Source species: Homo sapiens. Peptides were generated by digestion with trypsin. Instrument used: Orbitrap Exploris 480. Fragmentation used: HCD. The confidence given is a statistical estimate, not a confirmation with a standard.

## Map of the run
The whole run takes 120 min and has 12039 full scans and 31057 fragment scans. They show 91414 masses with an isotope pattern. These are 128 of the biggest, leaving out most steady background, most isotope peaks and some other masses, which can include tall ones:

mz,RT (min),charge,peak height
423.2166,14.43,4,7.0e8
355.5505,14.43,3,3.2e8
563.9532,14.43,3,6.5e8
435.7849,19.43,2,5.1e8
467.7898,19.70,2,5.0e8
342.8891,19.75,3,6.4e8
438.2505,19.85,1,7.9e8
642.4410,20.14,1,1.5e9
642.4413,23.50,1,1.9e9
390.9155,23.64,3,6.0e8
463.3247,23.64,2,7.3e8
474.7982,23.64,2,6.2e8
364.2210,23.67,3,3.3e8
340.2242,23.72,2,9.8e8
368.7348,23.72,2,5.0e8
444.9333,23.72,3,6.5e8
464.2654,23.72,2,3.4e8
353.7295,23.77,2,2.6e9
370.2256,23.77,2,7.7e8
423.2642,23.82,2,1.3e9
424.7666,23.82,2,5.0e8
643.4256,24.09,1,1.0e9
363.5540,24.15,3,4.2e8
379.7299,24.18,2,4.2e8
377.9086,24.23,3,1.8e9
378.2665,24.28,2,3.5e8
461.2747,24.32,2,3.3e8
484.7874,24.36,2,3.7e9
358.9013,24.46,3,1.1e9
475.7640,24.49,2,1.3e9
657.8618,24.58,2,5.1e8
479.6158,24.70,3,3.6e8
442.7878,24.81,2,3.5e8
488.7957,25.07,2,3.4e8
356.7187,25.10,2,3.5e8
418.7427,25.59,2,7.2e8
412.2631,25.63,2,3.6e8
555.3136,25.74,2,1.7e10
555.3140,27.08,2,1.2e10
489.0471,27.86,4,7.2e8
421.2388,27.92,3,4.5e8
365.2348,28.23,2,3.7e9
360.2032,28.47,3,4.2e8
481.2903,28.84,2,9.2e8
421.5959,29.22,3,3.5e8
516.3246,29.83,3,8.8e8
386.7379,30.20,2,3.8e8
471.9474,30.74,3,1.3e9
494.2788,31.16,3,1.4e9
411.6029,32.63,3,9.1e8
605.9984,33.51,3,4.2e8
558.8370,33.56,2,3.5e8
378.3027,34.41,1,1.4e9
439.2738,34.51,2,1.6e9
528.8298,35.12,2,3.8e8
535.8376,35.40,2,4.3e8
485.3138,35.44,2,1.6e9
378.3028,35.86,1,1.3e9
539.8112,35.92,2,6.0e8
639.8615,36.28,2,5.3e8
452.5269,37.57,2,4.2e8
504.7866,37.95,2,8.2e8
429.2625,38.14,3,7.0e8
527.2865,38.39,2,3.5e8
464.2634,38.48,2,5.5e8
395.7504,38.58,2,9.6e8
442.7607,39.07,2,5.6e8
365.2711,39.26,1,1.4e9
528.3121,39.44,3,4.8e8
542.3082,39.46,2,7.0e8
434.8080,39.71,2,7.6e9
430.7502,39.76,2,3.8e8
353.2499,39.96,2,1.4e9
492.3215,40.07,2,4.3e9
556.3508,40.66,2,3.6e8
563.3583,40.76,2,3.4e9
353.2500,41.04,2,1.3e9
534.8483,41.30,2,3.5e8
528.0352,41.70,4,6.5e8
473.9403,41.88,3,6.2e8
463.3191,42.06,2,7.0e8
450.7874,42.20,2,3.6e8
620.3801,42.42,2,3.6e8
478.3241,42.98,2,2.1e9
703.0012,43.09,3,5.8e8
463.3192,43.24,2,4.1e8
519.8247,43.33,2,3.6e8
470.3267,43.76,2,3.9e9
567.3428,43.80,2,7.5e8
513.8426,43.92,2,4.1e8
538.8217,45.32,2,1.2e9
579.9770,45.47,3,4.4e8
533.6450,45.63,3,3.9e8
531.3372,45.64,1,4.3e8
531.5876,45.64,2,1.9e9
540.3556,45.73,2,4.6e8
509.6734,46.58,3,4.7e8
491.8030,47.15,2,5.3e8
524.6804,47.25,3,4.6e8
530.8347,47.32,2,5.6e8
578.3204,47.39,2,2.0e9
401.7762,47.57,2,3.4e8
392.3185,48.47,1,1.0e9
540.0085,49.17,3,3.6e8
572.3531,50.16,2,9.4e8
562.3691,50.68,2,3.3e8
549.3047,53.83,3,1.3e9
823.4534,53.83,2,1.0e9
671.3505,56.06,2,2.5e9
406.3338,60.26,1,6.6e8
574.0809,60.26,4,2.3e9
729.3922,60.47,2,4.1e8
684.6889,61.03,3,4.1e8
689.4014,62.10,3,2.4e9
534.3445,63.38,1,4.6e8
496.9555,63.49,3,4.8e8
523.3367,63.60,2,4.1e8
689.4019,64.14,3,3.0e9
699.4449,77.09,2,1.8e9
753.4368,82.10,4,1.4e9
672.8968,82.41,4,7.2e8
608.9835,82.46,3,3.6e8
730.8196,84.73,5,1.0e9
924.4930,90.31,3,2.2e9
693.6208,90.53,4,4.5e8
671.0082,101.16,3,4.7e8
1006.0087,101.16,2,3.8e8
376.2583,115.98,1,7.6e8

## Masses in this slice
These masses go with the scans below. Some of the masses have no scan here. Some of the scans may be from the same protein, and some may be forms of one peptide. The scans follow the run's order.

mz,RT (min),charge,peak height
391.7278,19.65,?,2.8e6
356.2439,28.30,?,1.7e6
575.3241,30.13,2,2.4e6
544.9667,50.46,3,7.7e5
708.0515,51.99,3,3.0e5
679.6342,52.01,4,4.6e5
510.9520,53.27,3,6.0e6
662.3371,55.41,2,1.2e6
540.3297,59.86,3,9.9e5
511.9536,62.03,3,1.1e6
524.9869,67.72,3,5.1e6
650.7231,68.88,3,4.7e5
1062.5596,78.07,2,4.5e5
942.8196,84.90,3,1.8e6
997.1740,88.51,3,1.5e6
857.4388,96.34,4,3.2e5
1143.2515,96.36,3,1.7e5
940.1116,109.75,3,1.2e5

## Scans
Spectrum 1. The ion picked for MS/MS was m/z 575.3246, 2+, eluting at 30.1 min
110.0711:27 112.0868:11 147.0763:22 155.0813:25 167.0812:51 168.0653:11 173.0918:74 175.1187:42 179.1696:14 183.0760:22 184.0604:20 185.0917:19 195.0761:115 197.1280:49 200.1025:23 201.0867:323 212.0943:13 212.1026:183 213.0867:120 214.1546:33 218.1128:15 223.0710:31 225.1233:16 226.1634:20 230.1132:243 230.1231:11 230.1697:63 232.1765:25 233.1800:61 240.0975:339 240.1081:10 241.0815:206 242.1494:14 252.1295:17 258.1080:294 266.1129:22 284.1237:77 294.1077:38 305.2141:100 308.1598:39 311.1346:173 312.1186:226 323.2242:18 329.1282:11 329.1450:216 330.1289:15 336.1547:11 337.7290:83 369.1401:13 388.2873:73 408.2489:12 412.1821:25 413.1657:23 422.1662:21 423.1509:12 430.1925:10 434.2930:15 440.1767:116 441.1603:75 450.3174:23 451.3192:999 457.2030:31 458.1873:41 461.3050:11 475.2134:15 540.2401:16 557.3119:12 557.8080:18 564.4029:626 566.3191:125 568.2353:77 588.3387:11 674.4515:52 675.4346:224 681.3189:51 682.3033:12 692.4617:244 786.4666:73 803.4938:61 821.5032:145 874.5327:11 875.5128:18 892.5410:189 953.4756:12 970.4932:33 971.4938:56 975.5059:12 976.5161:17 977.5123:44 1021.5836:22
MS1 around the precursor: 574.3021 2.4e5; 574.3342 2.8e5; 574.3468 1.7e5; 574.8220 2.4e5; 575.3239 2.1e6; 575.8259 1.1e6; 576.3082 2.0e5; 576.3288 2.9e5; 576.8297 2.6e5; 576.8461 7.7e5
Best match: QEAEQLK(tmtpro) (prob. 0.99)
Fragment ions: 451.3192 y1 | 564.4029 y2 | 692.4617 y3 | 821.5032 y4 | 892.5410 y5 | 1021.5836 y6 | 258.1080 b2 | 329.1450 b3 | 458.1873 b4 | 434.2930 y1-NH3 | 674.4515 y3-H2O | 675.4346 y3-NH3 | 803.4938 y4-H2O | 874.5327 y5-H2O | 875.5128 y5-NH3 | 240.0975 b2-H2O | 241.0815 b2-NH3 | 311.1346 b3-H2O | 312.1186 b3-NH3 | 440.1767 b4-H2O | 441.1603 b4-NH3 | 568.2353 b5-H2O | 681.3189 b6-H2O | 682.3033 b6-NH3 | 230.1132 a2 | 430.1925 a4 | 566.3191 precursor-H2O++ | 173.0918 internal-EA-CO | 183.0760 internal-EA-H2O | 201.0867 internal-EA | 214.1546 internal-QL-CO | 242.1494 internal-QL | 330.1289 internal-EAE | 305.2141 tag ion

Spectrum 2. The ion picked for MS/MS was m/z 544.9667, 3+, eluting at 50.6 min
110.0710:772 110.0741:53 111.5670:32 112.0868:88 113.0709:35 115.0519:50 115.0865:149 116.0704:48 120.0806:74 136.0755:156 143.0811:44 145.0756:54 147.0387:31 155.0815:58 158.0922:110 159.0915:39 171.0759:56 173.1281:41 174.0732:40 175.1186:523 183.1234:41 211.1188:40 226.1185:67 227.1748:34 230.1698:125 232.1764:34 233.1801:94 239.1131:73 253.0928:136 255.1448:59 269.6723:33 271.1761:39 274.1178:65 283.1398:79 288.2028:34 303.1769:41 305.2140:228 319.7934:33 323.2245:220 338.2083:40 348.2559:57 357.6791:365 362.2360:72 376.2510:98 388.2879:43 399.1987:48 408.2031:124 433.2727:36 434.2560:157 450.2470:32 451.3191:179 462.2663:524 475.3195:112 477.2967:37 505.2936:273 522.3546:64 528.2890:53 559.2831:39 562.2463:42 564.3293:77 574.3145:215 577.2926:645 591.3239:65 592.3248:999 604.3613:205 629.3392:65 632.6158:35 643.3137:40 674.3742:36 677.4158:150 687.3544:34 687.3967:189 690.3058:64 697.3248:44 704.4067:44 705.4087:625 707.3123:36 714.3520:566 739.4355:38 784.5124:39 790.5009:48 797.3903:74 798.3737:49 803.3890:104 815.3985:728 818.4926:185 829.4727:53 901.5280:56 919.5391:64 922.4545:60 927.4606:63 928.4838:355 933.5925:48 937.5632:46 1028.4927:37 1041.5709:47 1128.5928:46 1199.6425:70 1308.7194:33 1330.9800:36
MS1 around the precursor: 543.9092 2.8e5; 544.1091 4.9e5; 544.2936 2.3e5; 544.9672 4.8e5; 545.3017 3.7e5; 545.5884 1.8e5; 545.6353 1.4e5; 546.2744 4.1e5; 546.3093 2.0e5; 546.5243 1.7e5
Best match: (tmtpro)-EASILTHDSSIR (prob. 0.99)
Fragment ions: 175.1186 y1 | 288.2028 y2 | 462.2663 y4 | 577.2926 y5 | 714.3520 y6 | 357.6791 y6++ | 815.3985 y7 | 408.2031 y7++ | 928.4838 y8 | 1041.5709 y9 | 1128.5928 y10 | 1199.6425 y11 | 434.2560 b1 | 505.2936 b2 | 592.3248 b3 | 705.4087 b4 | 818.4926 b5 | 919.5391 b6 | 158.0922 y1-NH3 | 271.1761 y2-NH3 | 559.2831 y5-H2O | 697.3248 y6-NH3 | 797.3903 y7-H2O | 798.3737 y7-NH3 | 399.1987 y7-H2O++ | 574.3145 b3-H2O | 687.3967 b4-H2O | 901.5280 b6-H2O | 477.2967 a2 | 564.3293 a3 | 677.4158 a4 | 790.5009 a5 | 211.1188 internal-TH-CO | 227.1748 internal-IL | 239.1131 internal-TH | 253.0928 internal-HD | 110.0710 H immonium | 112.0868 R-NH3 immonium | 305.2140 tag ion

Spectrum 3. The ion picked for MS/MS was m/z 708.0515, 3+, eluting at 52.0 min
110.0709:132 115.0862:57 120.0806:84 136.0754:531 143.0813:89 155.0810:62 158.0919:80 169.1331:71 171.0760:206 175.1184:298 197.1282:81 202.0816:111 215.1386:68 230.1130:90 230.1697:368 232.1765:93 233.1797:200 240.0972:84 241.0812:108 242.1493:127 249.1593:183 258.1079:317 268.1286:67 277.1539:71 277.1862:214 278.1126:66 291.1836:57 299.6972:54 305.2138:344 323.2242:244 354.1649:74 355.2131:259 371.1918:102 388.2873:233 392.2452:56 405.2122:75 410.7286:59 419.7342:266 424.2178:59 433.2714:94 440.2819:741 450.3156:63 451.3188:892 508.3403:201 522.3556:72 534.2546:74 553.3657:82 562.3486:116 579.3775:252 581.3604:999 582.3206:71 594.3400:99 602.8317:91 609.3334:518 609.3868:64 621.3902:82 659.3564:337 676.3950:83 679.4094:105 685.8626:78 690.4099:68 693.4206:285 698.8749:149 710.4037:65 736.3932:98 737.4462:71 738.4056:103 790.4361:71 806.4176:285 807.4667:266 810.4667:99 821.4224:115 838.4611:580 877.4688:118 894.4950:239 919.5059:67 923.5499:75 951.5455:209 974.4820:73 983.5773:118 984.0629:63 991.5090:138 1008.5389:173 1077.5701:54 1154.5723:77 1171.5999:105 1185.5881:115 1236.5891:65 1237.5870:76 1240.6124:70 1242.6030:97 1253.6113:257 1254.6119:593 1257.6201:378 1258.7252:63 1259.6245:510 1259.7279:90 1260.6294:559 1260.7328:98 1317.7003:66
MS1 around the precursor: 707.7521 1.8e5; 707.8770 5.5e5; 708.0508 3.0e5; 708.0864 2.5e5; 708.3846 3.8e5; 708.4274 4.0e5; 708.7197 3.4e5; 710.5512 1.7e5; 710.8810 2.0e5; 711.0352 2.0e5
Best match: (tmtpro)-YLQEIYNSNNQK(tmtpro) (prob. 0.99)
Fragment ions: 451.3188 y1 | 579.3775 y2 | 693.4206 y3 | 807.4667 y4 | 894.4950 y5 | 1008.5389 y6 | 1171.5999 y7 | 581.3604 b2 | 838.4611 b4 | 951.5455 b5 | 562.3486 y2-NH3 | 676.3950 y3-NH3 | 790.4361 y4-NH3 | 877.4688 y5-NH3 | 991.5090 y6-NH3 | 1154.5723 y7-NH3 | 440.2819 a1 | 553.3657 a2 | 810.4667 a4 | 923.5499 a5 | 371.1918 internal-LQE | 534.2546 internal-QEIY | 136.0754 Y immonium | 305.2138 tag ion

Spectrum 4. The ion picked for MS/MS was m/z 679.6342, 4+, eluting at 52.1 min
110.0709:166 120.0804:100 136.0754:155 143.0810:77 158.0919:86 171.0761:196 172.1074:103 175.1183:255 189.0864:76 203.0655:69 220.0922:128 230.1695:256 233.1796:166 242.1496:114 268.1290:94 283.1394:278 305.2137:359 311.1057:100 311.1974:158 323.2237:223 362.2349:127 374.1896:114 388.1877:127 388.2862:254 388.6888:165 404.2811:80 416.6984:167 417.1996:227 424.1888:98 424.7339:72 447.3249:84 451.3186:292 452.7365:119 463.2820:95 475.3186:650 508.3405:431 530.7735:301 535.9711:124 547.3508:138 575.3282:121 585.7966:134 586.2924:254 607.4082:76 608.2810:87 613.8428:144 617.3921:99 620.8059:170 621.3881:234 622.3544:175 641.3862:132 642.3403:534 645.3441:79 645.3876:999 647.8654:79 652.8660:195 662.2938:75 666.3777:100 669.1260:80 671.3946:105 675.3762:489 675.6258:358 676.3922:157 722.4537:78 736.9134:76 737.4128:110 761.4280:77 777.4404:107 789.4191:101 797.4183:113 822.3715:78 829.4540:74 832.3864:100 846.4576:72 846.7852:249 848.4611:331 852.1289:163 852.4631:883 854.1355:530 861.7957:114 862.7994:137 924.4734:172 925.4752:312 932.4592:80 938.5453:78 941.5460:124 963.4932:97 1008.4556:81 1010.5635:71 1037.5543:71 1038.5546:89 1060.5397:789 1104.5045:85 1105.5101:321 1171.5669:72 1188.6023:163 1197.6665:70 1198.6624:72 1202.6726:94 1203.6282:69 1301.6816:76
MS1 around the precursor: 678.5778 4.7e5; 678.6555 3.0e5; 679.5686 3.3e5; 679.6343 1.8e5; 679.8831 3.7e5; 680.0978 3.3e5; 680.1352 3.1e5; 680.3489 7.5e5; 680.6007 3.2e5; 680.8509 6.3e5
Best match: unidentified

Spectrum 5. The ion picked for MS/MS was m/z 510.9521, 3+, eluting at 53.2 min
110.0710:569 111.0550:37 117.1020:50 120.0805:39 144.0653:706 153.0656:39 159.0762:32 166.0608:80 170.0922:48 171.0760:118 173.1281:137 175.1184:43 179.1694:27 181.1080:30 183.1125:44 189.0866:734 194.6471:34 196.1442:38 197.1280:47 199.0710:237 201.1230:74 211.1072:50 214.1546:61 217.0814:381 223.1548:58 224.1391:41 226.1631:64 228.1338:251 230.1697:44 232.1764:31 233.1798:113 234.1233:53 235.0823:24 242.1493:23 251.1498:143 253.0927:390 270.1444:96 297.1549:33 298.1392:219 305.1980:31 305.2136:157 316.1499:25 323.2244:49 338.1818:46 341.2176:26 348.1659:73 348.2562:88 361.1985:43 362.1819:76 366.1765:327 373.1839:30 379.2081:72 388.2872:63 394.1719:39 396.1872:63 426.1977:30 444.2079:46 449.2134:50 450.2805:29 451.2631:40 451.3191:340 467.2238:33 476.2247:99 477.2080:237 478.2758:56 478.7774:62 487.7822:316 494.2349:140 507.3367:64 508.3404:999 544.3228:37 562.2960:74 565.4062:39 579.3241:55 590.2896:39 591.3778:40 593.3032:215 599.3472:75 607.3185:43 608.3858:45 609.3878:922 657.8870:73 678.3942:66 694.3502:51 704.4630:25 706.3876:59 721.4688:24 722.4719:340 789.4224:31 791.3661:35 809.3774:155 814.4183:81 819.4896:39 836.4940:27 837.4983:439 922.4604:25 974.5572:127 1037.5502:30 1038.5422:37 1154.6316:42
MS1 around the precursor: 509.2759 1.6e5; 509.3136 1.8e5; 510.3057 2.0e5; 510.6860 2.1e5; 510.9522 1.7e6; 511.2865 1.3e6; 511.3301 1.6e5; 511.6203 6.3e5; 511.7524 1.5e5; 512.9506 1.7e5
Best match: DTVQIHDITGK(tmtpro) (prob. 0.99)
Fragment ions: 451.3191 y1 | 226.1631 y1++ | 508.3404 y2 | 609.3878 y3 | 305.1980 y3++ | 722.4719 y4 | 837.4983 y5 | 974.5572 y6 | 487.7822 y6++ | 544.3228 y7++ | 657.8870 y9++ | 217.0814 b2 | 316.1499 b3 | 444.2079 b4 | 694.3502 b6 | 809.3774 b7 | 922.4604 b8 | 591.3778 y3-H2O | 704.4630 y4-H2O | 819.4896 y5-H2O | 478.7774 y6-H2O++ | 599.3472 y8-H2O++ | 199.0710 b2-H2O | 298.1392 b3-H2O | 426.1977 b4-H2O | 791.3661 b7-H2O | 396.1872 b7-H2O++ | 189.0866 a2 | 159.0762 internal-TG | 173.1281 internal-TV-CO | 183.1125 internal-TV-H2O | 201.1230 internal-TV | 214.1546 internal-QI-CO | 223.1548 internal-IH-CO | 228.1338 internal-VQ | 242.1493 internal-QI | 251.1498 internal-IH | 253.0927 internal-HD | 341.2176 internal-VQI | 366.1765 internal-IHD | 379.2081 internal-QIH | 467.2238 internal-HDIT | 478.2758 internal-VQIH | 494.2349 internal-QIHD | 110.0710 H immonium | 305.2136 tag ion

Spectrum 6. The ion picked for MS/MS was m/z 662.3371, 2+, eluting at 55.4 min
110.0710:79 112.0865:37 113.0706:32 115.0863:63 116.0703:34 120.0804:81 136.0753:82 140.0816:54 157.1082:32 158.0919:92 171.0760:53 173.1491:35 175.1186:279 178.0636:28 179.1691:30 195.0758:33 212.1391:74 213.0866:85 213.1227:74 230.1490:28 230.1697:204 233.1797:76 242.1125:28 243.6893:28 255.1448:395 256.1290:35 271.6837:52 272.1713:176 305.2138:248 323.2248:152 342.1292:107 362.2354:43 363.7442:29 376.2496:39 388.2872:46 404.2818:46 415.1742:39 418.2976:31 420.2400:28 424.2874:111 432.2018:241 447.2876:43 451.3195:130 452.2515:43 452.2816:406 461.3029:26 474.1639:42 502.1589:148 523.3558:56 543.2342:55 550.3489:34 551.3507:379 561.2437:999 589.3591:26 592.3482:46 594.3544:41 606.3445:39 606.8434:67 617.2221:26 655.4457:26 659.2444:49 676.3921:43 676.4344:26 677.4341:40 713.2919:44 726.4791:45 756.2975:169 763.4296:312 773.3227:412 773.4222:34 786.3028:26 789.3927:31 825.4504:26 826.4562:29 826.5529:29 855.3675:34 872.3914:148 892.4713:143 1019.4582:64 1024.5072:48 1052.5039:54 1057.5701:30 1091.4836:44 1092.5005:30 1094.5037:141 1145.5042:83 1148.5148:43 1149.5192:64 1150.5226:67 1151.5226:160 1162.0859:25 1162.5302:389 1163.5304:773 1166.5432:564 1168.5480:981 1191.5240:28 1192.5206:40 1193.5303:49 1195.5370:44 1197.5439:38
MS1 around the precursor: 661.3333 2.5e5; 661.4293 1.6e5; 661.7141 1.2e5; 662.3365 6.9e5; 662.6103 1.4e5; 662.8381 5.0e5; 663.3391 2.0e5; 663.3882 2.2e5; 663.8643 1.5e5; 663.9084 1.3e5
Best match: (tmtpro)-FVPDEC(cam)PR (prob. 0.99)
Fragment ions: 175.1186 y1 | 272.1713 y2 | 432.2018 y3 | 561.2437 y4 | 773.3227 y6 | 872.3914 y7 | 452.2816 b1 | 551.3507 b2 | 763.4296 b4 | 892.4713 b5 | 1052.5039 b6 | 157.1082 y1-H2O | 158.0919 y1-NH3 | 255.1448 y2-NH3 | 415.1742 y3-NH3 | 543.2342 y4-H2O | 659.2444 y5-NH3 | 756.2975 y6-NH3 | 855.3675 y7-NH3 | 424.2874 a1 | 523.3558 a2 | 1024.5072 a6 | 213.0866 internal-PD | 342.1292 internal-PDE | 502.1589 internal-PDEC(cam) | 112.0865 R-NH3 immonium | 120.0804 F immonium | 305.2138 tag ion

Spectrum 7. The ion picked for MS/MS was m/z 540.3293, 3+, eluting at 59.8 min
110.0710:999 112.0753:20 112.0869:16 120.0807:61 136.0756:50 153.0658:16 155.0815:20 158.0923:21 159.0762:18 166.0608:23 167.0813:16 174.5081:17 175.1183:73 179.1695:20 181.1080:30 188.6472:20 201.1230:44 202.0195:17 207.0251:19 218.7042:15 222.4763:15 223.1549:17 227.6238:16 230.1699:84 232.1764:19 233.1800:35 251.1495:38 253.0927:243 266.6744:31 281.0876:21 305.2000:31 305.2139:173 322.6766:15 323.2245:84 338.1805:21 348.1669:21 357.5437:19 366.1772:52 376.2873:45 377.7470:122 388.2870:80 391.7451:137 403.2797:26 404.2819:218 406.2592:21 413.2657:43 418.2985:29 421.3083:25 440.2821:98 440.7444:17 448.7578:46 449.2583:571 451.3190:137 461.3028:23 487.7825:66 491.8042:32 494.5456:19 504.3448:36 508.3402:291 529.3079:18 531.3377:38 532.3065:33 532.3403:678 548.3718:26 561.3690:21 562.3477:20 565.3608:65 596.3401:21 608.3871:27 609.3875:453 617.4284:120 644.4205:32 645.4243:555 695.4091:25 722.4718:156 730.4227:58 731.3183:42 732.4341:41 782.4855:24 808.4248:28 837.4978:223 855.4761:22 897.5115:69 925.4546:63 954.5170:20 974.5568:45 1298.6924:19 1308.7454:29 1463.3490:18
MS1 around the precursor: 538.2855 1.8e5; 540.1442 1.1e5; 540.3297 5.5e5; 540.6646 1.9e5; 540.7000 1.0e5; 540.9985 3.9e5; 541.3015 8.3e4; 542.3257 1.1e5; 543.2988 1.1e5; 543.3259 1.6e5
Compared with scan 5, this peptide measures about 88.13 Da heavier. The peaks in common include that scan's y1, y2, y3, y3++, y4, y5, y6 and y6++. Moved by the same mass: that scan's b3 to 404.2819 (b1 here), b4 to 532.3403 (b2 here), b6 to 782.4855 (b4 here), b7 to 897.5115 (b5 here).
Best match: (tmtpro)-VQIHDITGK(tmtpro) (prob. 0.99)
Fragment ions: 451.3190 y1 | 508.3402 y2 | 609.3875 y3 | 305.2000 y3++ | 722.4718 y4 | 837.4978 y5 | 974.5568 y6 | 487.7825 y6++ | 404.2819 b1 | 532.3403 b2 | 645.4243 b3 | 782.4855 b4 | 391.7451 b4++ | 897.5115 b5 | 449.2583 b5++ | 440.7444 b5-NH3++ | 376.2873 a1 | 504.3448 a2 | 617.4284 a3 | 159.0762 internal-TG | 223.1549 internal-IH-CO | 251.1495 internal-IH | 253.0927 internal-HD | 366.1772 internal-IHD | 110.0710 H immonium | 305.2139 tag ion

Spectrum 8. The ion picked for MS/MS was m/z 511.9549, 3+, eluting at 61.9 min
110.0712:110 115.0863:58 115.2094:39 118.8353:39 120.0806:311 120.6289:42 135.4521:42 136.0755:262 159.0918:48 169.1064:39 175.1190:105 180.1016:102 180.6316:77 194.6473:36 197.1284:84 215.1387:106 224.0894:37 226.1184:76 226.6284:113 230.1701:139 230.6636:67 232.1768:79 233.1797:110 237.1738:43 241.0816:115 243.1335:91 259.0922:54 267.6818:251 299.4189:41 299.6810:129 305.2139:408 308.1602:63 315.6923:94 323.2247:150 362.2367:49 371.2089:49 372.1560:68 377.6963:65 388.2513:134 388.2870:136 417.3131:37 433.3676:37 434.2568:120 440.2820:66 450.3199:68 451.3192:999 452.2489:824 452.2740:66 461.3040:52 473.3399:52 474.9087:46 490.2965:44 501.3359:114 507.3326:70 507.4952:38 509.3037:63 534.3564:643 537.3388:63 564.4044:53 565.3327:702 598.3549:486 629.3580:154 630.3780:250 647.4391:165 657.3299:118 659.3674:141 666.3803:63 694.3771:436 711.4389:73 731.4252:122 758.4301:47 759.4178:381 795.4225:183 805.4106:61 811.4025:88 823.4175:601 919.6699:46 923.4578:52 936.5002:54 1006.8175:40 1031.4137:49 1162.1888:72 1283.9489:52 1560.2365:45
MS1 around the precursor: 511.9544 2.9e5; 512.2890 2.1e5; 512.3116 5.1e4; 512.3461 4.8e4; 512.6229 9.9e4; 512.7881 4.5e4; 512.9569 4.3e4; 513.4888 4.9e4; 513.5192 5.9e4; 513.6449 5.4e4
Best match: (tmtpro)-M(ox)LEEIM(ox)K(tmtpro) (prob. 0.99)
Fragment ions: 451.3192 y1 | 598.3549 y2 | 299.6810 y2++ | 711.4389 y3 | 452.2489 b1 | 565.3327 b2 | 694.3771 b3 | 823.4175 b4 | 936.5002 b5 | 534.3564 y2-CH4SO | 267.6818 y2-CH4SO++ | 647.4391 y3-CH4SO | 501.3359 b2-CH4SO | 630.3780 b3-CH4SO | 759.4178 b4-CH4SO | 805.4106 b4-H2O | 537.3388 a2 | 666.3803 a3 | 795.4225 a4 | 305.2139 tag ion

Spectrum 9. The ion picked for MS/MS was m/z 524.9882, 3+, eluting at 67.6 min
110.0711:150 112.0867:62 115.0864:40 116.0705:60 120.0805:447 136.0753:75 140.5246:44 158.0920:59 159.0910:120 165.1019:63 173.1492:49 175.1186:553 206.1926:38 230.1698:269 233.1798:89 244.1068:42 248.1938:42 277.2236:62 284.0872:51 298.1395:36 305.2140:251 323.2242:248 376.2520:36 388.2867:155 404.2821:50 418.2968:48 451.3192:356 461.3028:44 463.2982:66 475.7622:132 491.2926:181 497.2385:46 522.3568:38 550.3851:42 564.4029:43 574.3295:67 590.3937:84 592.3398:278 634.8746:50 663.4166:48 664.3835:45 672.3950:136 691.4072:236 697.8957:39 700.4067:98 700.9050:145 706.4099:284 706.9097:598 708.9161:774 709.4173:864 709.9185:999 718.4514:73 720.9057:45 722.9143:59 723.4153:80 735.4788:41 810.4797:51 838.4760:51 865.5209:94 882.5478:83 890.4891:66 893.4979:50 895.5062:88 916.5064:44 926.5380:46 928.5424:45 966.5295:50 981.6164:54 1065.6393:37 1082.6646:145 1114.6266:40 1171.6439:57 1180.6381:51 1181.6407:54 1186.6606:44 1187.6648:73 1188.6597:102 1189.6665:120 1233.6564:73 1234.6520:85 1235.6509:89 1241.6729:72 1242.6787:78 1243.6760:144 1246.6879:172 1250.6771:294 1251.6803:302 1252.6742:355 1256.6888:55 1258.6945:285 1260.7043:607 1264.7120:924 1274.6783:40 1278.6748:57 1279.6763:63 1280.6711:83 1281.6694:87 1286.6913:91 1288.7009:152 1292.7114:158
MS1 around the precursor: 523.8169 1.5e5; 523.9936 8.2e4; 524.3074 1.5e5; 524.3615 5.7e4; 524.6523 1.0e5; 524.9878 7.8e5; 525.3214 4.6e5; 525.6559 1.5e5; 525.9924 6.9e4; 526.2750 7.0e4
Best match: (tmtpro)-WTVFQK(tmtpro)R (prob. 0.99)
Fragment ions: 175.1186 y1 | 735.4788 y3 | 882.5478 y4 | 981.6164 y5 | 1082.6646 y6 | 491.2926 b1 | 592.3398 b2 | 691.4072 b3 | 838.4760 b4 | 966.5295 b5 | 158.0920 y1-NH3 | 590.3937 y2-NH3 | 718.4514 y3-NH3 | 865.5209 y4-NH3 | 1065.6393 y6-NH3 | 574.3295 b2-H2O | 463.2982 a1 | 663.4166 a3 | 810.4797 a4 | 112.0867 R-NH3 immonium | 120.0805 F immonium | 159.0910 W immonium | 305.2140 tag ion

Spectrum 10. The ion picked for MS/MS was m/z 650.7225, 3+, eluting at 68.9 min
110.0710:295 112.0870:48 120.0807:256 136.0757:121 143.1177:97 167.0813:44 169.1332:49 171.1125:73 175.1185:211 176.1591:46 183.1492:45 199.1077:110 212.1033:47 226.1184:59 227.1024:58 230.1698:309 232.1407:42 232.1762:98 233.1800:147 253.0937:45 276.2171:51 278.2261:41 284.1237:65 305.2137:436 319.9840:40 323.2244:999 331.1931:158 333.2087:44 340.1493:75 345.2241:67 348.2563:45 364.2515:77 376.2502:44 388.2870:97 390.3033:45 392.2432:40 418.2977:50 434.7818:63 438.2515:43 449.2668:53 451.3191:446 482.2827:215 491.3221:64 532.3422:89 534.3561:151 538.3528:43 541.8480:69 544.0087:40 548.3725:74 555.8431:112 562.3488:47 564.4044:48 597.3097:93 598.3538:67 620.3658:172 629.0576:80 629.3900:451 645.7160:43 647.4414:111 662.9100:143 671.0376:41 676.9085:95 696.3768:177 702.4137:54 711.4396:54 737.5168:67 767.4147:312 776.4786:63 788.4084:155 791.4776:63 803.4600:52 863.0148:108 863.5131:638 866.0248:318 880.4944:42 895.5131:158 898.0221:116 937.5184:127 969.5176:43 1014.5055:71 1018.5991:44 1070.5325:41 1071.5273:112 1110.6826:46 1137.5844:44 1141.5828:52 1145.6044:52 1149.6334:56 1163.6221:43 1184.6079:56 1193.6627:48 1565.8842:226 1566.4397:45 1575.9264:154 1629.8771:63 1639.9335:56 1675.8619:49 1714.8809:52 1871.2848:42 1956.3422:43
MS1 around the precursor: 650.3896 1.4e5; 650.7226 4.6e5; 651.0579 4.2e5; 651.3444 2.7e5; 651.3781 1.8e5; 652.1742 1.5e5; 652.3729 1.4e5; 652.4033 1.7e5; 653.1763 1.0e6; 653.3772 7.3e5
Against scan 8, the neutral mass is about 416.30 Da heavier. Recurring here: that scan's y1, y2 and y3. Shifted by that mass: that scan's b3 to 1110.6826 (b4 here).
Best match: (tmtpro)-K(tmtpro)MLEEIM(ox)K(tmtpro) (prob. 0.90)
Fragment ions: 451.3191 y1 | 598.3538 y2 | 711.4396 y3 | 969.5176 y5 | 737.5168 b1 | 434.7818 b2++ | 491.3221 b3++ | 1110.6826 b4 | 555.8431 b4++ | 620.3658 b5++ | 676.9085 b6++ | 534.3561 y2-CH4SO | 647.4414 y3-CH4SO | 776.4786 y4-CH4SO | 629.3900 precursor-CH4SO+++ | 305.2137 tag ion

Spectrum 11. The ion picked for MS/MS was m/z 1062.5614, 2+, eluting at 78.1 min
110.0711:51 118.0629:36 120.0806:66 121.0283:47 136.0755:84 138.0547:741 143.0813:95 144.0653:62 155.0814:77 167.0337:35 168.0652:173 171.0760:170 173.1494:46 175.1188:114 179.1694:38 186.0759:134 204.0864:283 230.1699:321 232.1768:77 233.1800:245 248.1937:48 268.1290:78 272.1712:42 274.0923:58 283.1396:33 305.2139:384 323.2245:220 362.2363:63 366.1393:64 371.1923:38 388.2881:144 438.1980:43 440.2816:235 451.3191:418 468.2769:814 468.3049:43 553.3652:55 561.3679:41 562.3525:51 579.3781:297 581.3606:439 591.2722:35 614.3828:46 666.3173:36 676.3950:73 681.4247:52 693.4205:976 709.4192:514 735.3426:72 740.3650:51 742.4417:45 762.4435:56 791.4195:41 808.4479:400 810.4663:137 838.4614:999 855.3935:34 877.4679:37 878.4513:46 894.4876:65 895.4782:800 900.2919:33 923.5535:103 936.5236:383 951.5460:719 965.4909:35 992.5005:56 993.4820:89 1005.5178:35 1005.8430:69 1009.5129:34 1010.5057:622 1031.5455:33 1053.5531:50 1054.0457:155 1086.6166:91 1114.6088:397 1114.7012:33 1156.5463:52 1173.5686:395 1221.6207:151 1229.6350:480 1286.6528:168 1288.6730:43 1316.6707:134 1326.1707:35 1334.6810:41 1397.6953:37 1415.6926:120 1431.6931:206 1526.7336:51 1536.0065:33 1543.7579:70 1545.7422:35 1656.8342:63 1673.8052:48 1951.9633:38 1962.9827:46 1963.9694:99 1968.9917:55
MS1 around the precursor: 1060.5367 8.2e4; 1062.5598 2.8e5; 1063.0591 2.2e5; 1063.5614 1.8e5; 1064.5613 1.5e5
Compared with scan 3, the neutral mass is about 1.98 Da heavier. Recurring here: scan 3's b2, b4, b5, y1, y2 and y3. Shifted by that mass: scan 3's y6 to 1010.5057, y7 to 1173.5686.
Best match: (tmtpro)-YLQEIYN(deam)SN(deam)NQK(tmtpro) (prob. 0.99)
Fragment ions: 451.3191 y1 | 579.3781 y2 | 693.4205 y3 | 808.4479 y4 | 895.4782 y5 | 1010.5057 y6 | 1173.5686 y7 | 1286.6528 y8 | 1415.6926 y9 | 1543.7579 y10 | 1656.8342 y11 | 468.2769 b1 | 581.3606 b2 | 709.4192 b3 | 838.4614 b4 | 951.5460 b5 | 1114.6088 b6 | 1229.6350 b7 | 1316.6707 b8 | 1431.6931 b9 | 1545.7422 b10 | 1673.8052 b11 | 561.3679 y2-H2O | 562.3525 y2-NH3 | 676.3950 y3-NH3 | 791.4195 y4-NH3 | 877.4679 y5-H2O | 878.4513 y5-NH3 | 992.5005 y6-H2O | 993.4820 y6-NH3 | 1156.5463 y7-NH3 | 1397.6953 y9-H2O | 1526.7336 y10-NH3 | 440.2816 a1 | 553.3652 a2 | 681.4247 a3 | 810.4663 a4 | 923.5535 a5 | 1086.6166 a6 | 1288.6730 a8 | 1053.5531 precursor-H2O++ | 1054.0457 precursor-NH3++ | 371.1923 internal-LQE | 136.0755 Y immonium | 305.2139 tag ion

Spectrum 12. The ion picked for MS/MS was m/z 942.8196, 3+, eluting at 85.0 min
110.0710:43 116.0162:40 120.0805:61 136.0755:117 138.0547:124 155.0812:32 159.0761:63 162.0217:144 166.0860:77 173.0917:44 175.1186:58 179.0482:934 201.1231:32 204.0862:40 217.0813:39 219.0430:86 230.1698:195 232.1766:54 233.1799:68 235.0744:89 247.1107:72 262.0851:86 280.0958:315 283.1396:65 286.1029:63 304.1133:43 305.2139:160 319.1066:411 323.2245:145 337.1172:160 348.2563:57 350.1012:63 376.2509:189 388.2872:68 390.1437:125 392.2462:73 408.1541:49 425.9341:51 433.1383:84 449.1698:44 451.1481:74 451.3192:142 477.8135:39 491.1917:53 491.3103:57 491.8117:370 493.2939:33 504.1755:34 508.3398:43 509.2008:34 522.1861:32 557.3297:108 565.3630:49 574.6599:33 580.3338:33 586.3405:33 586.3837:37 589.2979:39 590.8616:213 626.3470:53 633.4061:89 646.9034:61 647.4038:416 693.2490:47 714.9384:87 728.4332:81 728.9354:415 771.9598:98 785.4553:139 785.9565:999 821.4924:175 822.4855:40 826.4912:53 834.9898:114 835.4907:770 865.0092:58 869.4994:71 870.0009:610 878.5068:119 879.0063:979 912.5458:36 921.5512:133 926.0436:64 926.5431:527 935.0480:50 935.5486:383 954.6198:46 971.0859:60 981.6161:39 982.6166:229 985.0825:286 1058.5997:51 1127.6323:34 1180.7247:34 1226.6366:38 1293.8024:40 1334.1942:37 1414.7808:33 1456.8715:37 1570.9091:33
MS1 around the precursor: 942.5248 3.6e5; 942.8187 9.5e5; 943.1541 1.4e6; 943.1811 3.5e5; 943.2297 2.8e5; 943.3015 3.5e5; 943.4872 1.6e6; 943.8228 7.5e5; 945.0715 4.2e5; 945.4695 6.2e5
Best match: (tmtpro)-STGK(tmtpro)PTLYNVSLVM(ox)SDTAGTC(cam) (prob. 0.99)
Fragment ions: 179.0482 y1 | 280.0958 y2 | 337.1172 y3 | 408.1541 y4 | 509.2008 y5 | 392.2462 b1 | 493.2939 b2 | 982.6166 b4 | 491.8117 b4++ | 1180.7247 b6 | 590.8616 b6++ | 1293.8024 b7 | 647.4038 b7++ | 1456.8715 b8 | 728.9354 b8++ | 1570.9091 b9 | 785.9565 b9++ | 835.4907 b10++ | 879.0063 b11++ | 935.5486 b12++ | 985.0825 b13++ | 1058.5997 b14++ | 262.0851 y2-H2O | 319.1066 y3-H2O | 390.1437 y4-H2O | 491.1917 y5-H2O | 693.2490 y7-H2O | 826.4912 b10-H2O++ | 870.0009 b11-H2O++ | 926.5431 b12-H2O++ | 954.6198 a4 | 155.0812 internal-TA-H2O | 159.0761 internal-TG | 173.0917 internal-TA | 201.1231 internal-SL | 217.0813 internal-DT | 235.0744 internal-M(ox)S | 247.1107 internal-VM(ox) | 286.1029 internal-SDT-H2O | 304.1133 internal-SDT | 350.1012 internal-M(ox)SD | 449.1698 internal-VM(ox)SD | 451.1481 internal-M(ox)SDT | 589.2979 internal-PTLYN | 136.0755 Y immonium | 305.2139 tag ion

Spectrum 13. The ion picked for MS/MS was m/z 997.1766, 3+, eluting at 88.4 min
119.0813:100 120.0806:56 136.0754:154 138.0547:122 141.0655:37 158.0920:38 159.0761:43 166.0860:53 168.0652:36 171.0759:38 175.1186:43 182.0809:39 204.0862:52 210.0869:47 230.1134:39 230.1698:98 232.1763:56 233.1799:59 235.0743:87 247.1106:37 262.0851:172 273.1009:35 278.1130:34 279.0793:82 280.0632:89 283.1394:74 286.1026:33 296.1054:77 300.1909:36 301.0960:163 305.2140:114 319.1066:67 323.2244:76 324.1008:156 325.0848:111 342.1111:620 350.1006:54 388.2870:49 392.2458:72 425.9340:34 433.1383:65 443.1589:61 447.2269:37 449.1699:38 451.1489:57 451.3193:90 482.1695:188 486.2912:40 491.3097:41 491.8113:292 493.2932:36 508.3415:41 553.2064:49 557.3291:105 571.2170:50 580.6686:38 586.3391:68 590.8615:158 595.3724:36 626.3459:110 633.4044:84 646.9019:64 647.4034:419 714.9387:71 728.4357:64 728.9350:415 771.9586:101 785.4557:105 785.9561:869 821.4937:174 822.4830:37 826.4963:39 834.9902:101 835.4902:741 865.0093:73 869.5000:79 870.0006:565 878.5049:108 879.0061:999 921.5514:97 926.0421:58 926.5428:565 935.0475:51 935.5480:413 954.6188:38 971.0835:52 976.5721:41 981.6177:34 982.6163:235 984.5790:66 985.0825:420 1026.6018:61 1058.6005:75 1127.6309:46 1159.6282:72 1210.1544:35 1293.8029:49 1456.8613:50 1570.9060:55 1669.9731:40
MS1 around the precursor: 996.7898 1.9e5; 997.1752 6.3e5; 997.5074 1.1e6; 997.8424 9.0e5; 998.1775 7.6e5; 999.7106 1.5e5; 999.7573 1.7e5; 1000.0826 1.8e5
Against scan 12, the neutral mass is about 163.07 Da heavier. Recurring here: scan 12's b8++, b9, b9++, b10++, b11++, b12++, b13++ and b14++. Shifted by that mass: scan 12's y1 to 342.1111 (y2 here), y2 to 443.1589 (y3 here), y4 to 571.2170 (y5 here).
Best match: (tmtpro)-STGK(tmtpro)PTLYNVSLVM(ox)SDTAGTC(cam)Y (prob. 0.99)
Fragment ions: 182.0809 y1 | 342.1111 y2 | 443.1589 y3 | 571.2170 y5 | 392.2458 b1 | 493.2932 b2 | 982.6163 b4 | 491.8113 b4++ | 590.8615 b6++ | 1293.8029 b7 | 647.4034 b7++ | 1456.8613 b8 | 728.9350 b8++ | 1570.9060 b9 | 785.9561 b9++ | 1669.9731 b10 | 835.4902 b10++ | 879.0061 b11++ | 935.5480 b12++ | 985.0825 b13++ | 1058.6005 b14++ | 1159.6282 b16++ | 1210.1544 b17++ | 324.1008 y2-H2O | 482.1695 y4-H2O | 553.2064 y5-H2O | 870.0006 b11-H2O++ | 926.5428 b12-H2O++ | 976.5721 b13-NH3++ | 954.6188 a4 | 141.0655 internal-TG-H2O | 159.0761 internal-TG | 230.1134 internal-TAG | 235.0743 internal-M(ox)S | 247.1106 internal-VM(ox) | 262.0851 internal-TC(cam) | 278.1130 internal-YN | 300.1909 internal-VSL | 301.0960 internal-GTC(cam)-H2O | 319.1066 internal-GTC(cam) | 350.1006 internal-M(ox)SD | 447.2269 internal-SLVM(ox) | 449.1699 internal-VM(ox)SD | 451.1489 internal-M(ox)SDT | 136.0754 Y immonium | 305.2140 tag ion

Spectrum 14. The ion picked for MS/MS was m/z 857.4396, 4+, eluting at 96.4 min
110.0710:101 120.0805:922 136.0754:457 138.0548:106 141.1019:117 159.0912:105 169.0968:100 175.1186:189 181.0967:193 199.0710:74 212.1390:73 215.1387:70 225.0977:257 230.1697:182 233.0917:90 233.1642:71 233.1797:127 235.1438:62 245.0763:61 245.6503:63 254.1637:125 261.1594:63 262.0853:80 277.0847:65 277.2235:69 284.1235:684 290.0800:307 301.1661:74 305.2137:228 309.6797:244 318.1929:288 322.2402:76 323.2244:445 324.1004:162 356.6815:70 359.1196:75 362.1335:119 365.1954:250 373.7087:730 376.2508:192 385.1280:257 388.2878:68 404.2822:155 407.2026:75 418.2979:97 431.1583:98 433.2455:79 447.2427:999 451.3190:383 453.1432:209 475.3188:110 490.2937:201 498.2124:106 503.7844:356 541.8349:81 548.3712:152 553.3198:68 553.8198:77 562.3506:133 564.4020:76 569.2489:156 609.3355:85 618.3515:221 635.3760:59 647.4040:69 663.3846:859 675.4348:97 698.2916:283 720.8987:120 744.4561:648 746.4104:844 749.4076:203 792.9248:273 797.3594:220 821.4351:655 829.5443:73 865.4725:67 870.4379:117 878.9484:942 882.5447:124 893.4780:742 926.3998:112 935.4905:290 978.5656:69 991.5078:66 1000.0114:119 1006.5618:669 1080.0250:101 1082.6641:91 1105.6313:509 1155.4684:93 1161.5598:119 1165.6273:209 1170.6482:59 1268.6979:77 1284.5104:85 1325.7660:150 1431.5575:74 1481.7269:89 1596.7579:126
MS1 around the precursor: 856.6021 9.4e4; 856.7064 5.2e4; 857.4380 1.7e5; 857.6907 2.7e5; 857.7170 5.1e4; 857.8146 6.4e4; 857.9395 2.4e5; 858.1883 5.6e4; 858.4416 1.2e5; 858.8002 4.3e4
Against scan 9, the neutral mass is about 1853.79 Da heavier. Shared peaks include that scan's y1, y4 and y6.
Best match: (tmtpro)-ANQQFLVYC(cam)EIDGSGN(deam)GWTVFQK(tmtpro)R (prob. 0.99)
Fragment ions: 175.1186 y1 | 882.5447 y4 | 1082.6641 y6 | 541.8349 y6++ | 1325.7660 y8 | 663.3846 y8++ | 720.8987 y9++ | 749.4076 y10++ | 792.9248 y11++ | 821.4351 y12++ | 878.9484 y13++ | 935.4905 y14++ | 1000.0114 y15++ | 1080.0250 y16++ | 1161.5598 y17++ | 376.2508 b1 | 490.2937 b2 | 618.3515 b3 | 746.4104 b4 | 893.4780 b5 | 1006.5618 b6 | 1105.6313 b7 | 1268.6979 b8 | 870.4379 y13-NH3++ | 991.5078 y15-NH3++ | 978.5656 a6 | 233.1642 internal-FL-CO | 261.1594 internal-FL | 262.0853 internal-C(cam)E-CO | 290.0800 internal-C(cam)E | 324.1004 internal-YC(cam) | 453.1432 internal-YC(cam)E | 120.0805 F immonium | 136.0754 Y immonium | 159.0912 W immonium | 305.2137 tag ion

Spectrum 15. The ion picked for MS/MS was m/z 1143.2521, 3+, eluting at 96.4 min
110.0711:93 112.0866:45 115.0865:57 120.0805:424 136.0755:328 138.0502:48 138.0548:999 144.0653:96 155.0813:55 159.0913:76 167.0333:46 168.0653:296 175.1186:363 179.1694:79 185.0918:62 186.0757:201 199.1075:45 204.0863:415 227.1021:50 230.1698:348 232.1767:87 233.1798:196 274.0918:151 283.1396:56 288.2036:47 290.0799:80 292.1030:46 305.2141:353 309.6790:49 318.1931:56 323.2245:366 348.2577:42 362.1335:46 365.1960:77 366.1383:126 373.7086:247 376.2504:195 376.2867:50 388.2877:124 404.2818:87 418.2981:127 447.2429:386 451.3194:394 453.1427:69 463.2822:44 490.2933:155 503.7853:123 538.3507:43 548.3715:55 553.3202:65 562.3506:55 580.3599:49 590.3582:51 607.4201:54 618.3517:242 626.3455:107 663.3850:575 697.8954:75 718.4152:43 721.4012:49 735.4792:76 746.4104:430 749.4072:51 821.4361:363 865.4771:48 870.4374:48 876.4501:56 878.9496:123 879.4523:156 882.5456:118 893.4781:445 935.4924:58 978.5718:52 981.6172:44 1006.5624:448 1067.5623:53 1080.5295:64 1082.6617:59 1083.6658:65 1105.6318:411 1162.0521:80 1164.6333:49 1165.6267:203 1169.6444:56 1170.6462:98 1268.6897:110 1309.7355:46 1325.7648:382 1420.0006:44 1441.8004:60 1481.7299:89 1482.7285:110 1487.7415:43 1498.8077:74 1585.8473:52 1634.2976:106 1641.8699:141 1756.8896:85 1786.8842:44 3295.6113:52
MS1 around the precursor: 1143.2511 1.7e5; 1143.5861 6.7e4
Best match: (tmtpro)-ANQQFLVYC(cam)EIDGSGN(deam)GWTVFQK(tmtpro)R as its M+1 isotope (prob. 0.90)
Fragment ions: 175.1186 y1 | 607.4201 y2 | 735.4792 y3 | 882.5456 y4 | 981.6172 y5 | 1082.6617 y6 | 1325.7648 y8 | 663.3850 y8++ | 749.4072 y10++ | 1641.8699 y12 | 821.4361 y12++ | 1756.8896 y13 | 878.9496 y13++ | 935.4924 y14++ | 376.2504 b1 | 490.2933 b2 | 618.3517 b3 | 746.4104 b4 | 893.4781 b5 | 1006.5624 b6 | 1105.6318 b7 | 1268.6897 b8 | 870.4374 y13-NH3++ | 876.4501 b5-NH3 | 348.2577 a1 | 590.3582 a3 | 718.4152 a4 | 978.5718 a6 | 290.0799 internal-C(cam)E | 453.1427 internal-YC(cam)E | 112.0866 R-NH3 immonium | 120.0805 F immonium | 136.0755 Y immonium | 159.0913 W immonium | 305.2141 tag ion | 879.4523 y13++ isotope | 1083.6658 y6 isotope

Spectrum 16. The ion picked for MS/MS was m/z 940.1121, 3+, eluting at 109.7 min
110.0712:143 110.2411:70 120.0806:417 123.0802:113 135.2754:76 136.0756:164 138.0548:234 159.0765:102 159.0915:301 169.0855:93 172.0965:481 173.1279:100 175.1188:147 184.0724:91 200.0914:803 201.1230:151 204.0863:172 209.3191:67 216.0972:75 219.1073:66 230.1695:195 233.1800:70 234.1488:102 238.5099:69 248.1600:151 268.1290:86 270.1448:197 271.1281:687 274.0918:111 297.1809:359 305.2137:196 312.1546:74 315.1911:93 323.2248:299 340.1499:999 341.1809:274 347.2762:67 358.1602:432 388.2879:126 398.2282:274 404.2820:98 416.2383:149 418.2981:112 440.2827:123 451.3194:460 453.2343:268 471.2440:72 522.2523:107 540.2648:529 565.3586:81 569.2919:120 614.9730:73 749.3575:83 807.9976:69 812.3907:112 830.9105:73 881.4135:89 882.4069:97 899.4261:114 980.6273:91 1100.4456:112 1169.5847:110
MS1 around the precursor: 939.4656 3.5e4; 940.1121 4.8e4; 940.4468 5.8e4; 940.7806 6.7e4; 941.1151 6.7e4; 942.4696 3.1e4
Best match: unassigned

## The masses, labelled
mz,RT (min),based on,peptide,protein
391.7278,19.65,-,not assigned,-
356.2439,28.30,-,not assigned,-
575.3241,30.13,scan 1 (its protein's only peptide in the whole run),QEAEQLK(tmtpro),GNB1 (or a close relative) (rests on one peptide)
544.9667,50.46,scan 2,(tmtpro)-EASILTHDSSIR,FGG
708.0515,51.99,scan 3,(tmtpro)-YLQEIYNSNNQK(tmtpro),FGG
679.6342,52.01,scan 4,not assigned,-
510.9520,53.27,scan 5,DTVQIHDITGK(tmtpro),FGG
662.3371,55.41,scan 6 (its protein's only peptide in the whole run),(tmtpro)-FVPDEC(cam)PR,FKBP9 (rests on one peptide)
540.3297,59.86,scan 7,(tmtpro)-VQIHDITGK(tmtpro),FGG
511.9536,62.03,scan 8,(tmtpro)-M(ox)LEEIM(ox)K(tmtpro),FGG
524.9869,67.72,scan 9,(tmtpro)-WTVFQK(tmtpro)R,FGG (or a close relative)
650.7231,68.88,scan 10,(tmtpro)-K(tmtpro)MLEEIM(ox)K(tmtpro),FGG
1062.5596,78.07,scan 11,(tmtpro)-YLQEIYN(deam)SN(deam)NQK(tmtpro),FGG
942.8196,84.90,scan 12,(tmtpro)-STGK(tmtpro)PTLYNVSLVM(ox)SDTAGTC(cam),Immunoglobulin mu heavy chain (P0DOX6)
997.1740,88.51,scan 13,(tmtpro)-STGK(tmtpro)PTLYNVSLVM(ox)SDTAGTC(cam)Y,Immunoglobulin mu heavy chain (P0DOX6)
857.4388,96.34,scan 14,(tmtpro)-ANQQFLVYC(cam)EIDGSGN(deam)GWTVFQK(tmtpro)R,FGG
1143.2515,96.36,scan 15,(tmtpro)-ANQQFLVYC(cam)EIDGSGN(deam)GWTVFQK(tmtpro)R as its M+1 isotope,FGG
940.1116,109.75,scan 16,not assigned,-

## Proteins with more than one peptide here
- Scans 2, 3, 5, 7, 8, 9, 10, 11, 14 and 15: 8 peptides of Fibrinogen gamma chain (FGG, P02679). These scans cover residues 114-121, 123-146, 167-177 and 200-223 of its 453 residues. 1 of the peptides could also come from a close relative.
- Scans 12 and 13: 2 peptides of Immunoglobulin mu heavy chain (P0DOX6). These scans cover residues 555-576 of its 576 residues.